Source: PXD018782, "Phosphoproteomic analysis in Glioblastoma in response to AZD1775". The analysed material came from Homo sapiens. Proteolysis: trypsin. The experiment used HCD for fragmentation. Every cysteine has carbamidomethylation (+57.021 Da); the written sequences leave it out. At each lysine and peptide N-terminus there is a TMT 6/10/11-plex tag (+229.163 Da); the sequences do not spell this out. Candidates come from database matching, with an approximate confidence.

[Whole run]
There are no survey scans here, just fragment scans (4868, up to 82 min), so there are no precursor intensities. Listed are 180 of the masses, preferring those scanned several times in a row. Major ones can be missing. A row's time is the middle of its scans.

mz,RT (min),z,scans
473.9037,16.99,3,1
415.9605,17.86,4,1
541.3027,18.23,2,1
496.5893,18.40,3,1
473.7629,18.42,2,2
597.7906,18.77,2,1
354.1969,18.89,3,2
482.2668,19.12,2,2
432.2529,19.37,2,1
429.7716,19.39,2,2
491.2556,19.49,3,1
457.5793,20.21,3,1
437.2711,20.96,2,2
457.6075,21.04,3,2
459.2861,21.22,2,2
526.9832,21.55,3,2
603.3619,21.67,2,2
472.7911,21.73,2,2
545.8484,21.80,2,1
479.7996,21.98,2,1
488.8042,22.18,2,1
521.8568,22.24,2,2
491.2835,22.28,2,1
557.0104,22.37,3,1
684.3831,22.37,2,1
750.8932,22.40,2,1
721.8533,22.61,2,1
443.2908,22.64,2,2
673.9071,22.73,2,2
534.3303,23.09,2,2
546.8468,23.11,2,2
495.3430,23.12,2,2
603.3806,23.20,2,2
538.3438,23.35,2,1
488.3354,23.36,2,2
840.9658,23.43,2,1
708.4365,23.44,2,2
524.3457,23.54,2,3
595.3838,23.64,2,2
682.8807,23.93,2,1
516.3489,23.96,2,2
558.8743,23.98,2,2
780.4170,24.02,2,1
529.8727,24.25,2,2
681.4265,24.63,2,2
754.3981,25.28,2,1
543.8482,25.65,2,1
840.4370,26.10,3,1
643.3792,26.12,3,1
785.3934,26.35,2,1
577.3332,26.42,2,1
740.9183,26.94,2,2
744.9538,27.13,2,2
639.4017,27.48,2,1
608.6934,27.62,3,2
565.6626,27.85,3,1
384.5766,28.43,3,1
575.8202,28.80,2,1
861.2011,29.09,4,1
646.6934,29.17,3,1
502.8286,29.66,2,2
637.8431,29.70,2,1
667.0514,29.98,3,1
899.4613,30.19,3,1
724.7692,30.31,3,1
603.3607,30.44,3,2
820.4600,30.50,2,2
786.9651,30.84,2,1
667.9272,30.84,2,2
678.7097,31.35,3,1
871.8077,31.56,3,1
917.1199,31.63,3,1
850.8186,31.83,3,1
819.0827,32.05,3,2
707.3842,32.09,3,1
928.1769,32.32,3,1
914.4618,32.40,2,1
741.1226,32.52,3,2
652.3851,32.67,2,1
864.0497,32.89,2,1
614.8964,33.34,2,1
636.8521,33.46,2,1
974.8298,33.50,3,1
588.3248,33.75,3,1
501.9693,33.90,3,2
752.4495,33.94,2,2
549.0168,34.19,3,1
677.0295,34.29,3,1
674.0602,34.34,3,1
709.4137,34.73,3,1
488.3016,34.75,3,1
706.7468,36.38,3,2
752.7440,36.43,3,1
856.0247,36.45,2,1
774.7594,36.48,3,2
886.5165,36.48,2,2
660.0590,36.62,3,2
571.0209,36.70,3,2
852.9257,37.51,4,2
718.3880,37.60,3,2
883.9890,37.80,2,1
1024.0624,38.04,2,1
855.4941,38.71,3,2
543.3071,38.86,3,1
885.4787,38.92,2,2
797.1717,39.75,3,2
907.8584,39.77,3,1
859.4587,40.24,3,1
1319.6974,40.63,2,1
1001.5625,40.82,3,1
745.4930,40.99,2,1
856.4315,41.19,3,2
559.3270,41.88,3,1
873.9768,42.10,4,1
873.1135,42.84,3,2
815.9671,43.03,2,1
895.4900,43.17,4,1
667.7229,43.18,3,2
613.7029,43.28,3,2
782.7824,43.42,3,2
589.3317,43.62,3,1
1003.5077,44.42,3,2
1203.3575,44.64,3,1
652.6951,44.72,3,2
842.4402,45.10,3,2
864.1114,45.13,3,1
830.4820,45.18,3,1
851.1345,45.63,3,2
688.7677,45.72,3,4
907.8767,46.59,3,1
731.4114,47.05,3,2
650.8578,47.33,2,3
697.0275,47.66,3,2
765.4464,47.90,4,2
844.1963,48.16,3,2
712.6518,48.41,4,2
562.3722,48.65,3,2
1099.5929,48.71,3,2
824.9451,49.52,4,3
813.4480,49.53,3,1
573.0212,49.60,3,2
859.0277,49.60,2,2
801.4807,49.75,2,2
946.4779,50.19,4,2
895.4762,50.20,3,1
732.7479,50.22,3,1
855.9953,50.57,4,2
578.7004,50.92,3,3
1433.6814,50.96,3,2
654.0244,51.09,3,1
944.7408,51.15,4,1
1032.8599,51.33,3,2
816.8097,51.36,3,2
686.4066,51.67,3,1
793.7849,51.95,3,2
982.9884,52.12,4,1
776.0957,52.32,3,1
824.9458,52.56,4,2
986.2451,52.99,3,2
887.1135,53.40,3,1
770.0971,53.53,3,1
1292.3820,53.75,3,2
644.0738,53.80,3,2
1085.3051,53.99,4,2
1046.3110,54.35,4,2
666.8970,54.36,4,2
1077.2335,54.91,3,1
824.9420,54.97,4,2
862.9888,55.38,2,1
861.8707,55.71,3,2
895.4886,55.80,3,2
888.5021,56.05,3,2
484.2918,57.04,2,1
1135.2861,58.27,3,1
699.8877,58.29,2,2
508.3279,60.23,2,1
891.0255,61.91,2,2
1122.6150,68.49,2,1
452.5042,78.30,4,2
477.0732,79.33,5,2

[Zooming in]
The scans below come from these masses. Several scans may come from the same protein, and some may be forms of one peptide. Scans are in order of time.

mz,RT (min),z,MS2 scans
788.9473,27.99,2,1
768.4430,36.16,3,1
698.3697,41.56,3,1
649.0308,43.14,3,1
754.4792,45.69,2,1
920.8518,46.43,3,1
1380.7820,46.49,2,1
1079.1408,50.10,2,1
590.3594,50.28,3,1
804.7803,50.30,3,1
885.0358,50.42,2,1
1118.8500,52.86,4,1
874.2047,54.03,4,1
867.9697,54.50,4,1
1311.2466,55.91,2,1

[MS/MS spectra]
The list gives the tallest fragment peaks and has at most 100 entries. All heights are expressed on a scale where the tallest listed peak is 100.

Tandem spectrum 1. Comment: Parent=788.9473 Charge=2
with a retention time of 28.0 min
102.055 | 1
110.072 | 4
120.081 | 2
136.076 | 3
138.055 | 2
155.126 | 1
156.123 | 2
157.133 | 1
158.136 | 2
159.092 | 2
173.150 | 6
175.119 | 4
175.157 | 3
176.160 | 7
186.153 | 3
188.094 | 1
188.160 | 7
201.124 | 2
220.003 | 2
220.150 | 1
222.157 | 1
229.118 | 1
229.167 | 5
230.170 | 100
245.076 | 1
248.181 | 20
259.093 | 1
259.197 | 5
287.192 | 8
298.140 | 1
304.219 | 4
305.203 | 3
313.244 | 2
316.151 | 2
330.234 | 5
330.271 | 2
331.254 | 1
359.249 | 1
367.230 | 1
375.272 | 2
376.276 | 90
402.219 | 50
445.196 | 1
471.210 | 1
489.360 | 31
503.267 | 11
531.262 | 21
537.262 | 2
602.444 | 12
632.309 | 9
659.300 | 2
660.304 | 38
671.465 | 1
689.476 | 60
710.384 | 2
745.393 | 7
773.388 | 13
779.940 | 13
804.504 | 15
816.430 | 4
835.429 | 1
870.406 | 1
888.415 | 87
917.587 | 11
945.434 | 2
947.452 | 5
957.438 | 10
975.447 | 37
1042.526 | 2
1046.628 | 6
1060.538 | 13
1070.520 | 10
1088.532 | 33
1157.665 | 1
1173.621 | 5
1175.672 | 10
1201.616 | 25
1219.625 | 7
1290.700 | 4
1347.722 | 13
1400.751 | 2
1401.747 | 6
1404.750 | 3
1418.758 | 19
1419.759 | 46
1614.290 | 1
Annotation:
mz,ion
102.055,E immonium
201.124,internal SL
229.118,internal LD
230.170,intact tag
245.076,internal DE
259.093,internal EE
259.197,a1
287.192,b1
298.140,internal LDS-18
316.151,internal LDS
359.249,y1-17
376.276,y1
402.219,b2
445.196,internal ELDS
489.360,y2
503.267,a3
531.262,b3
602.444,y3
632.309,a4
660.304,b4
671.465,y4-18
689.476,y4
745.393,a5
773.388,b5
779.940,prec-18^2+
804.504,y5
870.406,b6-18
888.415,b6
917.587,y6
947.452,a7
957.438,b7-18
975.447,b7
1046.628,y7
1060.538,a8
1070.520,b8-18
1088.532,b8
1157.665,y8-18
1173.621,a9
1175.672,y8
1201.616,b9
1290.700,y9
Likeliest peptide: GDEELDSLIK [firm]

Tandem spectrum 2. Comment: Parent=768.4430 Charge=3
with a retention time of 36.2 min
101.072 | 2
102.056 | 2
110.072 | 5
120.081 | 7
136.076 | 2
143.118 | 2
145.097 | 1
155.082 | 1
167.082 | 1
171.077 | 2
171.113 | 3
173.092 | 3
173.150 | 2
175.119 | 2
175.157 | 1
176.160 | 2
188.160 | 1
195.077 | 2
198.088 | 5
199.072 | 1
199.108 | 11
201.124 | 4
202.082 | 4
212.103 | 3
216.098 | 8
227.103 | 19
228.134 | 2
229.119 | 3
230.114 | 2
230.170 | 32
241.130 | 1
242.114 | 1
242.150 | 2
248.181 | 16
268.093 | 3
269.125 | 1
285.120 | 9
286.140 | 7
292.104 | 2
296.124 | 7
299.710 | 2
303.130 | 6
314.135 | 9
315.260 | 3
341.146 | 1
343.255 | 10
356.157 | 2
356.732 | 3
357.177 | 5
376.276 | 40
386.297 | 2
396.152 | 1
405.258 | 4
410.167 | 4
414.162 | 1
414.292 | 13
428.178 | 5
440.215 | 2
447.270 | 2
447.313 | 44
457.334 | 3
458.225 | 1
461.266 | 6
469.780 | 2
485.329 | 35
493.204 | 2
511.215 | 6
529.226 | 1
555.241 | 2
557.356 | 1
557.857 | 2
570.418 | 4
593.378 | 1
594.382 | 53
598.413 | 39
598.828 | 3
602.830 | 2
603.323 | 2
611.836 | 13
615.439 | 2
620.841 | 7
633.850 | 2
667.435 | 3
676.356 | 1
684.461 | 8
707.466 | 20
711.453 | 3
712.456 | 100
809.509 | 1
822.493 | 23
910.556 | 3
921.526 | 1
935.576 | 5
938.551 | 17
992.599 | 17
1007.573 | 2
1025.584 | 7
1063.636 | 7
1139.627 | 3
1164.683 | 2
Annotation:
mz,ion
102.056,E immonium
120.081,F immonium
143.118,internal GL-28
145.097,internal TA-28
155.082,internal TA-18
171.113,internal GL
173.092,internal TA
198.088,internal NT-18
199.108,internal PE-28
201.124,internal LD-28
202.082,internal SN
212.103,internal NP
216.098,internal NT
227.103,internal PE
228.134,internal LN
229.119,internal LD
230.114,internal TAG
230.170,intact tag
242.150,internal AGL
285.120,internal SNT-18
286.140,internal GLD
296.124,internal PES-18
303.130,internal SNT
314.135,internal PES
315.260,a1
341.146,internal NPE
343.255,b1
357.177,internal AGLD
376.276,y1
386.297,a2
414.292,b2
428.178,internal NPES
447.313,y2
457.334,a3
485.329,b3
529.226,internal PESNT
570.418,a4
594.382,y3
598.413,b4
684.461,a5
707.466,y4
712.456,b5
809.509,b6
822.493,y5
910.556,a7
921.526,b7-17
935.576,y6
938.551,b7
992.599,y7
1007.573,b8-18
1025.584,b8
1063.636,y8
1139.627,b9
1164.683,y9
Likeliest peptide: LAALNPESNTAGLDIFAK [firm]

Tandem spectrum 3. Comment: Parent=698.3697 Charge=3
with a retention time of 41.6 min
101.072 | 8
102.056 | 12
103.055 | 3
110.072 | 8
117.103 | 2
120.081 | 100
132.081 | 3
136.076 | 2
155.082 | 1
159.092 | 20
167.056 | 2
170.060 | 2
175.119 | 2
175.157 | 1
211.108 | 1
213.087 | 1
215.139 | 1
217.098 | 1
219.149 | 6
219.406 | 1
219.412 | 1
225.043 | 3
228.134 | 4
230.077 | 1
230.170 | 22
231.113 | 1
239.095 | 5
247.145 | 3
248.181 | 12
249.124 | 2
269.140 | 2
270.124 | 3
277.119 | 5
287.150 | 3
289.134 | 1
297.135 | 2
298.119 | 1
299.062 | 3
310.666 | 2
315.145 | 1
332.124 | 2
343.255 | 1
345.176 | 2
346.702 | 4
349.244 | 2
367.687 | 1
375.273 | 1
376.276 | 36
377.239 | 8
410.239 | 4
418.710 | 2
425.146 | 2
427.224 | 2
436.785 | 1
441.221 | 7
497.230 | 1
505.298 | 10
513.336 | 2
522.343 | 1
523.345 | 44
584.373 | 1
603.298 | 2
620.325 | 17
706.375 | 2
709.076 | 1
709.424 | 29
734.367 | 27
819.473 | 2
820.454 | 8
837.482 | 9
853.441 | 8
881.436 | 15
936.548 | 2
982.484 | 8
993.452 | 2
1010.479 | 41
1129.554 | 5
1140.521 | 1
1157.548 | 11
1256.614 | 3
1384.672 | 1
Annotation:
mz,ion
101.072,Q immonium
102.056,E immonium
120.081,F immonium
159.092,W immonium
219.149,internal FV-28
228.134,internal VQ
230.077,internal DN
230.170,intact tag
247.145,internal FV
249.124,internal FE-28
277.119,internal FE
287.150,internal QW-28
315.145,internal QW
346.702,y3-17^2+
349.244,a1
376.276,y1
377.239,b1
505.298,b2
523.345,y2
603.298,b3-17
620.325,b3
706.375,a4
709.424,y3
734.367,b4
819.473,y4-18
820.454,y4-17
837.482,y4
853.441,a5
881.436,b5
936.548,y5
982.484,a6
993.452,b6-17
1010.479,b6
1129.554,a7
1140.521,b7-17
1157.548,b7
1256.614,b8
1384.672,b9
Likeliest peptide: FQDNFEFVQWFK [firm]

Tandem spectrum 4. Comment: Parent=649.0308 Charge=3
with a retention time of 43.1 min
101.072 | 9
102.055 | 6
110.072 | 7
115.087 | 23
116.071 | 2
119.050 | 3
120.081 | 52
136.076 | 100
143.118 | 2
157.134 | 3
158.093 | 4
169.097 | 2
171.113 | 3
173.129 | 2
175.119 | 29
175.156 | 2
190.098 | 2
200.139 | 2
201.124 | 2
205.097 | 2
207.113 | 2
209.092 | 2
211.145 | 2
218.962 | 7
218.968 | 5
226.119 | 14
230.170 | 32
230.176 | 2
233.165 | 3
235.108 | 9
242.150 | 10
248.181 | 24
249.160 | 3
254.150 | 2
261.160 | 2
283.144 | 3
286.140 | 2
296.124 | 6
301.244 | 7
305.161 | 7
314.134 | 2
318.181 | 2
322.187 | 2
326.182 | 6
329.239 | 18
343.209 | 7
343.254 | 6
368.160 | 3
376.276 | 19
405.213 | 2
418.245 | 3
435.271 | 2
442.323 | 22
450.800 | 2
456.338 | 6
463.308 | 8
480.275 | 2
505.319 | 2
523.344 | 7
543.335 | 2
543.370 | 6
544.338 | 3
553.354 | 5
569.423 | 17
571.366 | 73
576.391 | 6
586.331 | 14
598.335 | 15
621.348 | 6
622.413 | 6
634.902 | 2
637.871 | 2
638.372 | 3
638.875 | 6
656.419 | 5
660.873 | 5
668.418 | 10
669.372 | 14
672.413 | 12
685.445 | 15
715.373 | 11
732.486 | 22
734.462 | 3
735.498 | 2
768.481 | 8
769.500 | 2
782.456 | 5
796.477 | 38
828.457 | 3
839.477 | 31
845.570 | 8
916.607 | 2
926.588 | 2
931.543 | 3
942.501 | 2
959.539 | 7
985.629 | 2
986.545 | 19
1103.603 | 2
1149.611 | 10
Annotation:
mz,ion
101.072,Q immonium
102.055,E immonium
120.081,F immonium
136.076,Y immonium
143.118,internal GL-28
158.093,y1-17
171.113,internal GL
175.119,y1
205.097,internal FG
207.113,internal AY-28
226.119,internal PQ
230.170,intact tag
233.165,internal LF-28
235.108,internal AY
242.150,internal GLA
261.160,internal LF
301.244,a1
305.161,y2-17
318.181,internal FGL
322.187,y2
329.239,b1
368.160,internal YFG
405.213,internal GLAY
418.245,y3-17
435.271,y3
442.323,b2
543.370,a3
553.354,b3-18
571.366,b3
598.335,y4
668.418,b4
669.372,y5
768.481,a5
782.456,y6
796.477,b5
839.477,y7
931.543,a6
959.539,b6
986.545,y8
1149.611,y9
Likeliest peptide: VIEPQYFGLAYLFR [firm]
Probable second peptide in the scan: VISGVLQLGNIVFK (3+), giving y1 376.276, y2 523.344, y3 622.413, b5 685.445, y4 735.498, b7 926.588

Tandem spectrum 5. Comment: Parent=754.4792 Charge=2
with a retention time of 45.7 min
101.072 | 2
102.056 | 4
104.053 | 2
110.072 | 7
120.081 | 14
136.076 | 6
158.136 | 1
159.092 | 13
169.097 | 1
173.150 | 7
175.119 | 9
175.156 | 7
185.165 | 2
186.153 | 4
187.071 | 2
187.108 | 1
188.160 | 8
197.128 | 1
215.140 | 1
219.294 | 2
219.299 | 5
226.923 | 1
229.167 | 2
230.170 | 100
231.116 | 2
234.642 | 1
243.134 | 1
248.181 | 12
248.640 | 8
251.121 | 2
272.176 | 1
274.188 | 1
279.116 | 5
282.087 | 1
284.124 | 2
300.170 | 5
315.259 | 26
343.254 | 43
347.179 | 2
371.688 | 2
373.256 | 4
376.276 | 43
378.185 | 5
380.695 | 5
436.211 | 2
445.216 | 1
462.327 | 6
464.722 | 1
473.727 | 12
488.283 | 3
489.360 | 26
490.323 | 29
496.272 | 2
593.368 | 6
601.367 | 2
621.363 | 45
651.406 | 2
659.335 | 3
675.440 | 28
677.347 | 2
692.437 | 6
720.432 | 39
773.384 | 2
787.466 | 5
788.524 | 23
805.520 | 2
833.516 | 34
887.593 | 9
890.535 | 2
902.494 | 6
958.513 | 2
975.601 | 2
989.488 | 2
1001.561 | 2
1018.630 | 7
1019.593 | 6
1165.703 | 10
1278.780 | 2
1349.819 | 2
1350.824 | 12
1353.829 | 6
Annotation:
mz,ion
104.053,M immonium
120.081,F immonium
159.092,W immonium
230.170,intact tag
231.116,internal MV
251.121,internal FM-28
272.176,internal LW-28
279.116,internal FM
300.170,internal LW
315.259,a1
343.254,b1
376.276,y1
378.185,internal FMV
462.327,a2
489.360,y2
490.323,b2
593.368,a3
621.363,b3
675.440,y3
692.437,a4
720.432,b4
788.524,y4
805.520,a5
833.516,b5
887.593,y5
1018.630,y6
1019.593,b6
1165.703,y7
Likeliest peptide: LFMVLWLK [firm]

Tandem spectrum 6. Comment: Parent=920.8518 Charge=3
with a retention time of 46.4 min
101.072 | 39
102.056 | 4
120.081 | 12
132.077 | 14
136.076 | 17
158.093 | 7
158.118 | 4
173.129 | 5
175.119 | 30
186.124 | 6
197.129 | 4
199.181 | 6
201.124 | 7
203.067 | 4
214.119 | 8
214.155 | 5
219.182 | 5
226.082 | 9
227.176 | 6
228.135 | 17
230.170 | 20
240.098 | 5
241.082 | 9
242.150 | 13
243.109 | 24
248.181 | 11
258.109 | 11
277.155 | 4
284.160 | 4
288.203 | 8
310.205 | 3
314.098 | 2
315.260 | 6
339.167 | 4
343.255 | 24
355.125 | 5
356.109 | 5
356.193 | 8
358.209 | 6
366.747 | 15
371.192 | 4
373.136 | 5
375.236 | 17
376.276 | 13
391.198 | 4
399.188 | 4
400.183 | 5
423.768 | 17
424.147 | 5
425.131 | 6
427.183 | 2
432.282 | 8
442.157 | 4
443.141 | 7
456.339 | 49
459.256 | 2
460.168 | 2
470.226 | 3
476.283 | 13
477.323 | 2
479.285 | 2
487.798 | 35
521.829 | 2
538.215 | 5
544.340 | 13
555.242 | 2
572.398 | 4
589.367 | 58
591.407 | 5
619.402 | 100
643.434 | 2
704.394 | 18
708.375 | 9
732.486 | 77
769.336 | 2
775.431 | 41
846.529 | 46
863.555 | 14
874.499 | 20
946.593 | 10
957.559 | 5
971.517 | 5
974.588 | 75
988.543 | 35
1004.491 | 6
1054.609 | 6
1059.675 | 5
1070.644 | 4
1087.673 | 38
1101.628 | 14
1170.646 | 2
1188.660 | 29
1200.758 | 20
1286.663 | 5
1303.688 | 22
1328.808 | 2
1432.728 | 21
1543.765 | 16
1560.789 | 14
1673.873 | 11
Annotation:
mz,ion
101.072,Q immonium
102.056,E immonium
136.076,Y immonium
158.093,y1-17
173.129,internal SL-28
175.119,y1
186.124,internal NV-28
199.181,internal LL-28
201.124,internal SL
203.067,internal DS
214.119,internal NV
214.155,internal QL-28
227.176,internal LL
228.135,internal LN
230.170,intact tag
240.098,internal QE-18
242.150,internal QL
243.109,internal NQ
258.109,internal QE
277.155,internal IY
288.203,y2
315.260,a1
343.255,b1
355.125,internal QED-18
356.193,internal LNQ
358.209,y3-17
371.192,internal LQE
373.136,internal QED
375.236,y3
391.198,internal YLN
400.183,internal NVAD
456.339,b2
459.256,y4-17
460.168,internal QEDS
476.283,y4
589.367,y5
591.407,a3
619.402,b3
704.394,y6
732.486,b4
775.431,y7
846.529,b5
874.499,y8
946.593,a6
957.559,b6-17
971.517,y9-17
974.588,b6
988.543,y9
1059.675,a7
1070.644,b7-17
1087.673,b7
1101.628,y10
1170.646,y11-18
1188.660,y11
1200.758,b8
1286.663,y12-17
1303.688,y12
1328.808,b9
1432.728,y13
1543.765,y14-17
1560.789,y14
1673.873,y15
Likeliest peptide: IIYLNQLLQEDSLNVADLTSLR [firm]

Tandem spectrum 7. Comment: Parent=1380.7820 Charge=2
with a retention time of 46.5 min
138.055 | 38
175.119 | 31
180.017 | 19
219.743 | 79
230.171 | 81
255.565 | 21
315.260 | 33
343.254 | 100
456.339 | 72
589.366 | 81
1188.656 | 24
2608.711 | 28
The same neutral mass as scan 6, in a different charge state and at about the same time. The peaks in common include scan 6's b1, b2, y1, y5 and y11.
Annotation:
mz,ion
175.119,y1
230.171,intact tag
315.260,a1
343.254,b1
456.339,b2
589.366,y5
1188.656,y11
Likeliest peptide: IIYLNQLLQEDSLNVADLTSLR [tentative]

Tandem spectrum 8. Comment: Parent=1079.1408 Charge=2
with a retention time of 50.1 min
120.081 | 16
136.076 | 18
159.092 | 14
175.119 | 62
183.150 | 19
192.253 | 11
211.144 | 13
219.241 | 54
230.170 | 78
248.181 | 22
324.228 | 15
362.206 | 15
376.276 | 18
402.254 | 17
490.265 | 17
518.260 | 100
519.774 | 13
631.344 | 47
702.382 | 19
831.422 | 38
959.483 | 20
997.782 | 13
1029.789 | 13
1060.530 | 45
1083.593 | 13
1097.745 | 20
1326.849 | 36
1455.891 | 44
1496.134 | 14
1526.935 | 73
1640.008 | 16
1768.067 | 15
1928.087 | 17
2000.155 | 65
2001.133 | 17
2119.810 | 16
Annotation:
mz,ion
120.081,F immonium
175.119,y1
183.150,internal PI-28
211.144,internal PI
230.170,intact tag
324.228,internal PIL
362.206,a1
490.265,a3
518.260,b3
631.344,b4
702.382,b5
831.422,b6
959.483,b7
1060.530,b8
1097.745,y9
1326.849,y11
1455.891,y12
1526.935,y13
1640.008,y14
1768.067,y16
Likeliest peptide: CGAIAEQTPILLLFLLR [firm]

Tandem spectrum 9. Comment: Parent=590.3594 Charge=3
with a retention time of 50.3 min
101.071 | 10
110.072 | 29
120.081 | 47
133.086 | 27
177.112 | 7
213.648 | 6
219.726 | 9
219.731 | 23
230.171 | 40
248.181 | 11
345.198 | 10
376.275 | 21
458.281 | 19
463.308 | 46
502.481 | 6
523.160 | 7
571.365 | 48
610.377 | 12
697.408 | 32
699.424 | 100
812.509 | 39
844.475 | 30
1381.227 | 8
Annotation:
mz,ion
101.071,Q immonium
120.081,F immonium
230.171,intact tag
345.198,b1
376.275,y1
458.281,b2
463.308,y2
571.365,b3
610.377,y3
697.408,y4
699.424,b4
812.509,b5
844.475,y5
Likeliest peptide: DLLQIIFSFSK [firm]

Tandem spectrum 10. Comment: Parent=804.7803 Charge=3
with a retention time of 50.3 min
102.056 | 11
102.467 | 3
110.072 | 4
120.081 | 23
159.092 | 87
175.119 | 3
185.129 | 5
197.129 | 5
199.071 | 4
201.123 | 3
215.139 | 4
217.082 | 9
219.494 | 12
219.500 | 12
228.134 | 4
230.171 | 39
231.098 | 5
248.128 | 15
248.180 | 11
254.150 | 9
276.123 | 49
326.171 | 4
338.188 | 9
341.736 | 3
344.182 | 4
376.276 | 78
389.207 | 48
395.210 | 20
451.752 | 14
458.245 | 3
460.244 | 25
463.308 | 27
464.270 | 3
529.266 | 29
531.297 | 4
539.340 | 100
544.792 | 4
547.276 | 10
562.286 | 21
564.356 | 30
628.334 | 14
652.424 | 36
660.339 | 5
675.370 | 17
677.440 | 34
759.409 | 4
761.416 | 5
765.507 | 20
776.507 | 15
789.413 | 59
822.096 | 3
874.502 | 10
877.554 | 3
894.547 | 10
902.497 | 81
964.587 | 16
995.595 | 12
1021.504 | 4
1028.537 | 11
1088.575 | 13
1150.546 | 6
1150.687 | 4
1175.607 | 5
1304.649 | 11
Annotation:
mz,ion
102.056,E immonium
159.092,W immonium
197.129,internal IT-18
199.071,internal SE-18
215.139,internal IT
217.082,internal SE
228.134,internal NI
230.171,intact tag
231.098,internal TE
326.171,internal EIT-18
344.182,internal EIT
376.276,y1
539.340,y2
562.286,b3
652.424,y3
675.370,b4
761.416,a5
765.507,y4
789.413,b5
874.502,a6
894.547,y5
902.497,b6
995.595,y6
1088.575,b7
1175.607,b8
1304.649,b9
Likeliest peptide: SMNINLWSEITELLYK [firm]

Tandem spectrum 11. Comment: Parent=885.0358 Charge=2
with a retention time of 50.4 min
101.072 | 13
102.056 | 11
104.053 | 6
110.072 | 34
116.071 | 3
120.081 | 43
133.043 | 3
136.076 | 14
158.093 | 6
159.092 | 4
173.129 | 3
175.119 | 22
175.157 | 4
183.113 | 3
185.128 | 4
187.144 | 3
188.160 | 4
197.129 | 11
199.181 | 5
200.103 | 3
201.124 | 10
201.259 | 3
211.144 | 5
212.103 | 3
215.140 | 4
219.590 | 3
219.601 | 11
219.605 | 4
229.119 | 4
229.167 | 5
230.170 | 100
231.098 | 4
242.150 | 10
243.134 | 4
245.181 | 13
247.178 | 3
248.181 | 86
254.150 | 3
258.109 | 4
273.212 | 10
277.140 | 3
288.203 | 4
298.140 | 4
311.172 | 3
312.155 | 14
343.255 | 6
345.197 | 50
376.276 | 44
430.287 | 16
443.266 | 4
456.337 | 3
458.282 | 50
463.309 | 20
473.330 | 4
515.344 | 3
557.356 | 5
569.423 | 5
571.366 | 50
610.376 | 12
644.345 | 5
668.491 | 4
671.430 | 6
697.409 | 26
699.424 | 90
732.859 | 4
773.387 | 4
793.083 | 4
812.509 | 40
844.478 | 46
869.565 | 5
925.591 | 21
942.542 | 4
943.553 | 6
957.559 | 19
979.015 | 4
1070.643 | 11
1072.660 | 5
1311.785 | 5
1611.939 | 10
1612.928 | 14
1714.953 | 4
The same neutral mass as scan 9, at another charge and at about the same time. The peaks in common include scan 9's b3, b4, b5, y1, y2, y3, y4 and y5.
Annotation:
mz,ion
101.072,Q immonium
120.081,F immonium
230.170,intact tag
242.150,internal LQ
345.197,b1
376.276,y1
430.287,a2
458.282,b2
463.309,y2
571.366,b3
610.376,y3
671.430,a4
697.409,y4
699.424,b4
812.509,b5
844.478,y5
925.591,b6
957.559,y6
1070.643,y7
1072.660,b7
1311.785,y9
Likeliest peptide: DLLQIIFSFSK [firm]

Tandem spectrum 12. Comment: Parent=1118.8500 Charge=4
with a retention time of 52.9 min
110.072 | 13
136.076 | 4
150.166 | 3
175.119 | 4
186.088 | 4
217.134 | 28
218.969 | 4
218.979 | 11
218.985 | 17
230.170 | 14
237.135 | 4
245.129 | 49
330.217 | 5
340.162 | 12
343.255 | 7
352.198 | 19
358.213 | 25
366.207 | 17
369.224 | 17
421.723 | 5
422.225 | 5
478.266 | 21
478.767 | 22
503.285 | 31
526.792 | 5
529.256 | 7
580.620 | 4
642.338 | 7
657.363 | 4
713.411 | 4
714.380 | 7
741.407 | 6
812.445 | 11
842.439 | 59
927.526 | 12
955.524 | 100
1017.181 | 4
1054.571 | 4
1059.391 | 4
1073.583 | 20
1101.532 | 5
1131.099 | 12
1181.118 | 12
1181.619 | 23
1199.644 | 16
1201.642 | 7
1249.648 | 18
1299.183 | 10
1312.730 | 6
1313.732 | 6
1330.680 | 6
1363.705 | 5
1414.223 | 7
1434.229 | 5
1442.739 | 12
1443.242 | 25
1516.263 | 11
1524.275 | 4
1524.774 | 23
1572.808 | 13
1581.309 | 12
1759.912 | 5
Annotation:
mz,ion
110.072,H immonium
136.076,Y immonium
175.119,y1
186.088,internal GQ
217.134,internal PF-28
230.170,intact tag
237.135,internal VH
245.129,internal PF
340.162,internal PGGQ
343.255,b1
352.198,y3-17
358.213,internal LPF
369.224,y3
503.285,b2
529.256,y4
642.338,y5
657.363,b4
714.380,b5
741.407,y6
812.445,y7
842.439,b6
927.526,a7
955.524,b7
1054.571,y9
1181.118,y18^2+
1181.619,y18^2+ iso1
1199.644,b9
1201.642,y10
1249.648,y19^2+
1299.183,y20^2+
1312.730,b10
1313.732,b10 iso1
1330.680,y11
1363.705,y21^2+
1414.223,y22^2+
1434.229,y23-17^2+
1442.739,y23^2+
1443.242,y23^2+ iso1
1524.275,y24^2+
1572.808,y13
Likeliest peptide: LCPGGQLPFLLYGTEVHTDTNKIEEFLEAVLCPPR [firm]

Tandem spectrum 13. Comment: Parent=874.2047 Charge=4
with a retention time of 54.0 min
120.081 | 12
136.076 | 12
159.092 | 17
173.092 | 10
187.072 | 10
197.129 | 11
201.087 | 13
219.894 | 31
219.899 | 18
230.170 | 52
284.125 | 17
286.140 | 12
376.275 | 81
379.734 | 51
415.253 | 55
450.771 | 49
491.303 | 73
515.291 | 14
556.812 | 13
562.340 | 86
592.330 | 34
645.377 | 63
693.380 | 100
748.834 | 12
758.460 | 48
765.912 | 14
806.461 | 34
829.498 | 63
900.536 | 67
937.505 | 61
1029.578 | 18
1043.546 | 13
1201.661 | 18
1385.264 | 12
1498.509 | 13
Annotation:
mz,ion
159.092,W immonium
173.092,internal TA
187.072,internal GE
201.087,internal AE
230.170,intact tag
286.140,internal GEV
376.275,y1
491.303,y2
562.340,y3
645.377,b4
693.380,y4
758.460,b5
806.461,y5
829.498,b6
900.536,b7
937.505,y6
1029.578,b8
1201.661,b10
Likeliest peptide: STNLLAAETASLEEQLQGWGEVMLMADK [good]

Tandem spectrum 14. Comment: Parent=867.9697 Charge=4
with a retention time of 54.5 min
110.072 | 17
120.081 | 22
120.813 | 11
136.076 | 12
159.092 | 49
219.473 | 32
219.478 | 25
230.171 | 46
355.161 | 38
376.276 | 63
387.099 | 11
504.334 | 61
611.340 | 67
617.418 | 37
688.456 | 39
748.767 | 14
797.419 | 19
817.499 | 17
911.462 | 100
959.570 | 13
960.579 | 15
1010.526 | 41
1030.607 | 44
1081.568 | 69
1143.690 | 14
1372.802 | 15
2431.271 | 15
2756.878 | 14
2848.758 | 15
Annotation:
mz,ion
120.081,F immonium
159.092,W immonium
230.171,intact tag
355.161,internal PGAE
376.276,y1
504.334,y2
611.340,b3
617.418,y3
688.456,y4
797.419,b4
817.499,y5
911.462,b5
959.570,y7
960.579,y7 iso1
1010.526,b6
1030.607,y8
1081.568,b7
1143.690,y9
1372.802,y11
Likeliest peptide: SFFWNVAPGAESAVASFVTQLAAAEALQK [firm]

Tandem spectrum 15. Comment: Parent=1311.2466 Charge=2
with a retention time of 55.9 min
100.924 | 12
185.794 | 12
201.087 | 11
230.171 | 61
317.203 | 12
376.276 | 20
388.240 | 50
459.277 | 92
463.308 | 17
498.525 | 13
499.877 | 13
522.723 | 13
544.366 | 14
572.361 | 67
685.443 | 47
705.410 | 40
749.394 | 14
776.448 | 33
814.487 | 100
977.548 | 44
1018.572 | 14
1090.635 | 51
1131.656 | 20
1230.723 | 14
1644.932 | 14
Annotation:
mz,ion
201.087,internal AE
230.171,intact tag
317.203,b1
376.276,y1
388.240,b2
459.277,b3
463.308,y2
544.366,a4
572.361,b4
685.443,b5
705.410,y5
776.448,y6
814.487,b6
977.548,b7
1018.572,y8
1090.635,b8
1131.656,y9
1230.723,y10
1644.932,y14
Likeliest peptide: SAAILEYLTAEVLELAGNASK [firm]

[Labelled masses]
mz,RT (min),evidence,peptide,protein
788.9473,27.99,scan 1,GDEELDSLIK,H2AZ1 (or a close relative)
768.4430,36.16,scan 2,LAALNPESNTAGLDIFAK,CLIC1
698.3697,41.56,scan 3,FQDNFEFVQWFK,MAPRE1
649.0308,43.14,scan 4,VIEPQYFGLAYLFR,LRPPRC
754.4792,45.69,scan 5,LFMVLWLK,CLIC1
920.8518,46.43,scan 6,IIYLNQLLQEDSLNVADLTSLR,PSME2
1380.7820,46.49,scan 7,IIYLNQLLQEDSLNVADLTSLR (uncertain),"PSME2, if the peptide is right"
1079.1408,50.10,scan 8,CGAIAEQTPILLLFLLR,LRPPRC
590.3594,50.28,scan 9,DLLQIIFSFSK,LRPPRC
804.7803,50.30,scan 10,SMNINLWSEITELLYK,LRPPRC
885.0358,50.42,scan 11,DLLQIIFSFSK,LRPPRC
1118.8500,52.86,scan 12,LCPGGQLPFLLYGTEVHTDTNKIEEFLEAVLCPPR,CLIC1
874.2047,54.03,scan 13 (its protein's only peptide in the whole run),STNLLAAETASLEEQLQGWGEVMLMADK,ARL6IP1 (rests on one peptide)
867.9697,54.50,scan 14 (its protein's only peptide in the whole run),SFFWNVAPGAESAVASFVTQLAAAEALQK,NCSTN (rests on one peptide)
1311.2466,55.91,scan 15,SAAILEYLTAEVLELAGNASK,H2AZ1 (or a close relative)

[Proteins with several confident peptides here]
- Scans 1 and 15: 2 peptides of Histone H2A.Z (H2AZ1, P0C0S5). These scans cover residues 55-75 and 93-102 of its 128 residues. Each could also come from a close relative.
- Scans 2, 5 and 12: 3 peptides of Chloride intracellular channel protein 1 (CLIC1, O00299). These scans cover residues 30-37, 58-92 and 96-113 of its 241 residues.
- Scans 4, 8, 9, 10 and 11: 4 peptides of Leucine-rich PPR motif-containing protein, mitochondrial (LRPPRC, P42704). These scans cover residues 304-314, 551-566, 1210-1223 and 1277-1293 of its 1394 residues.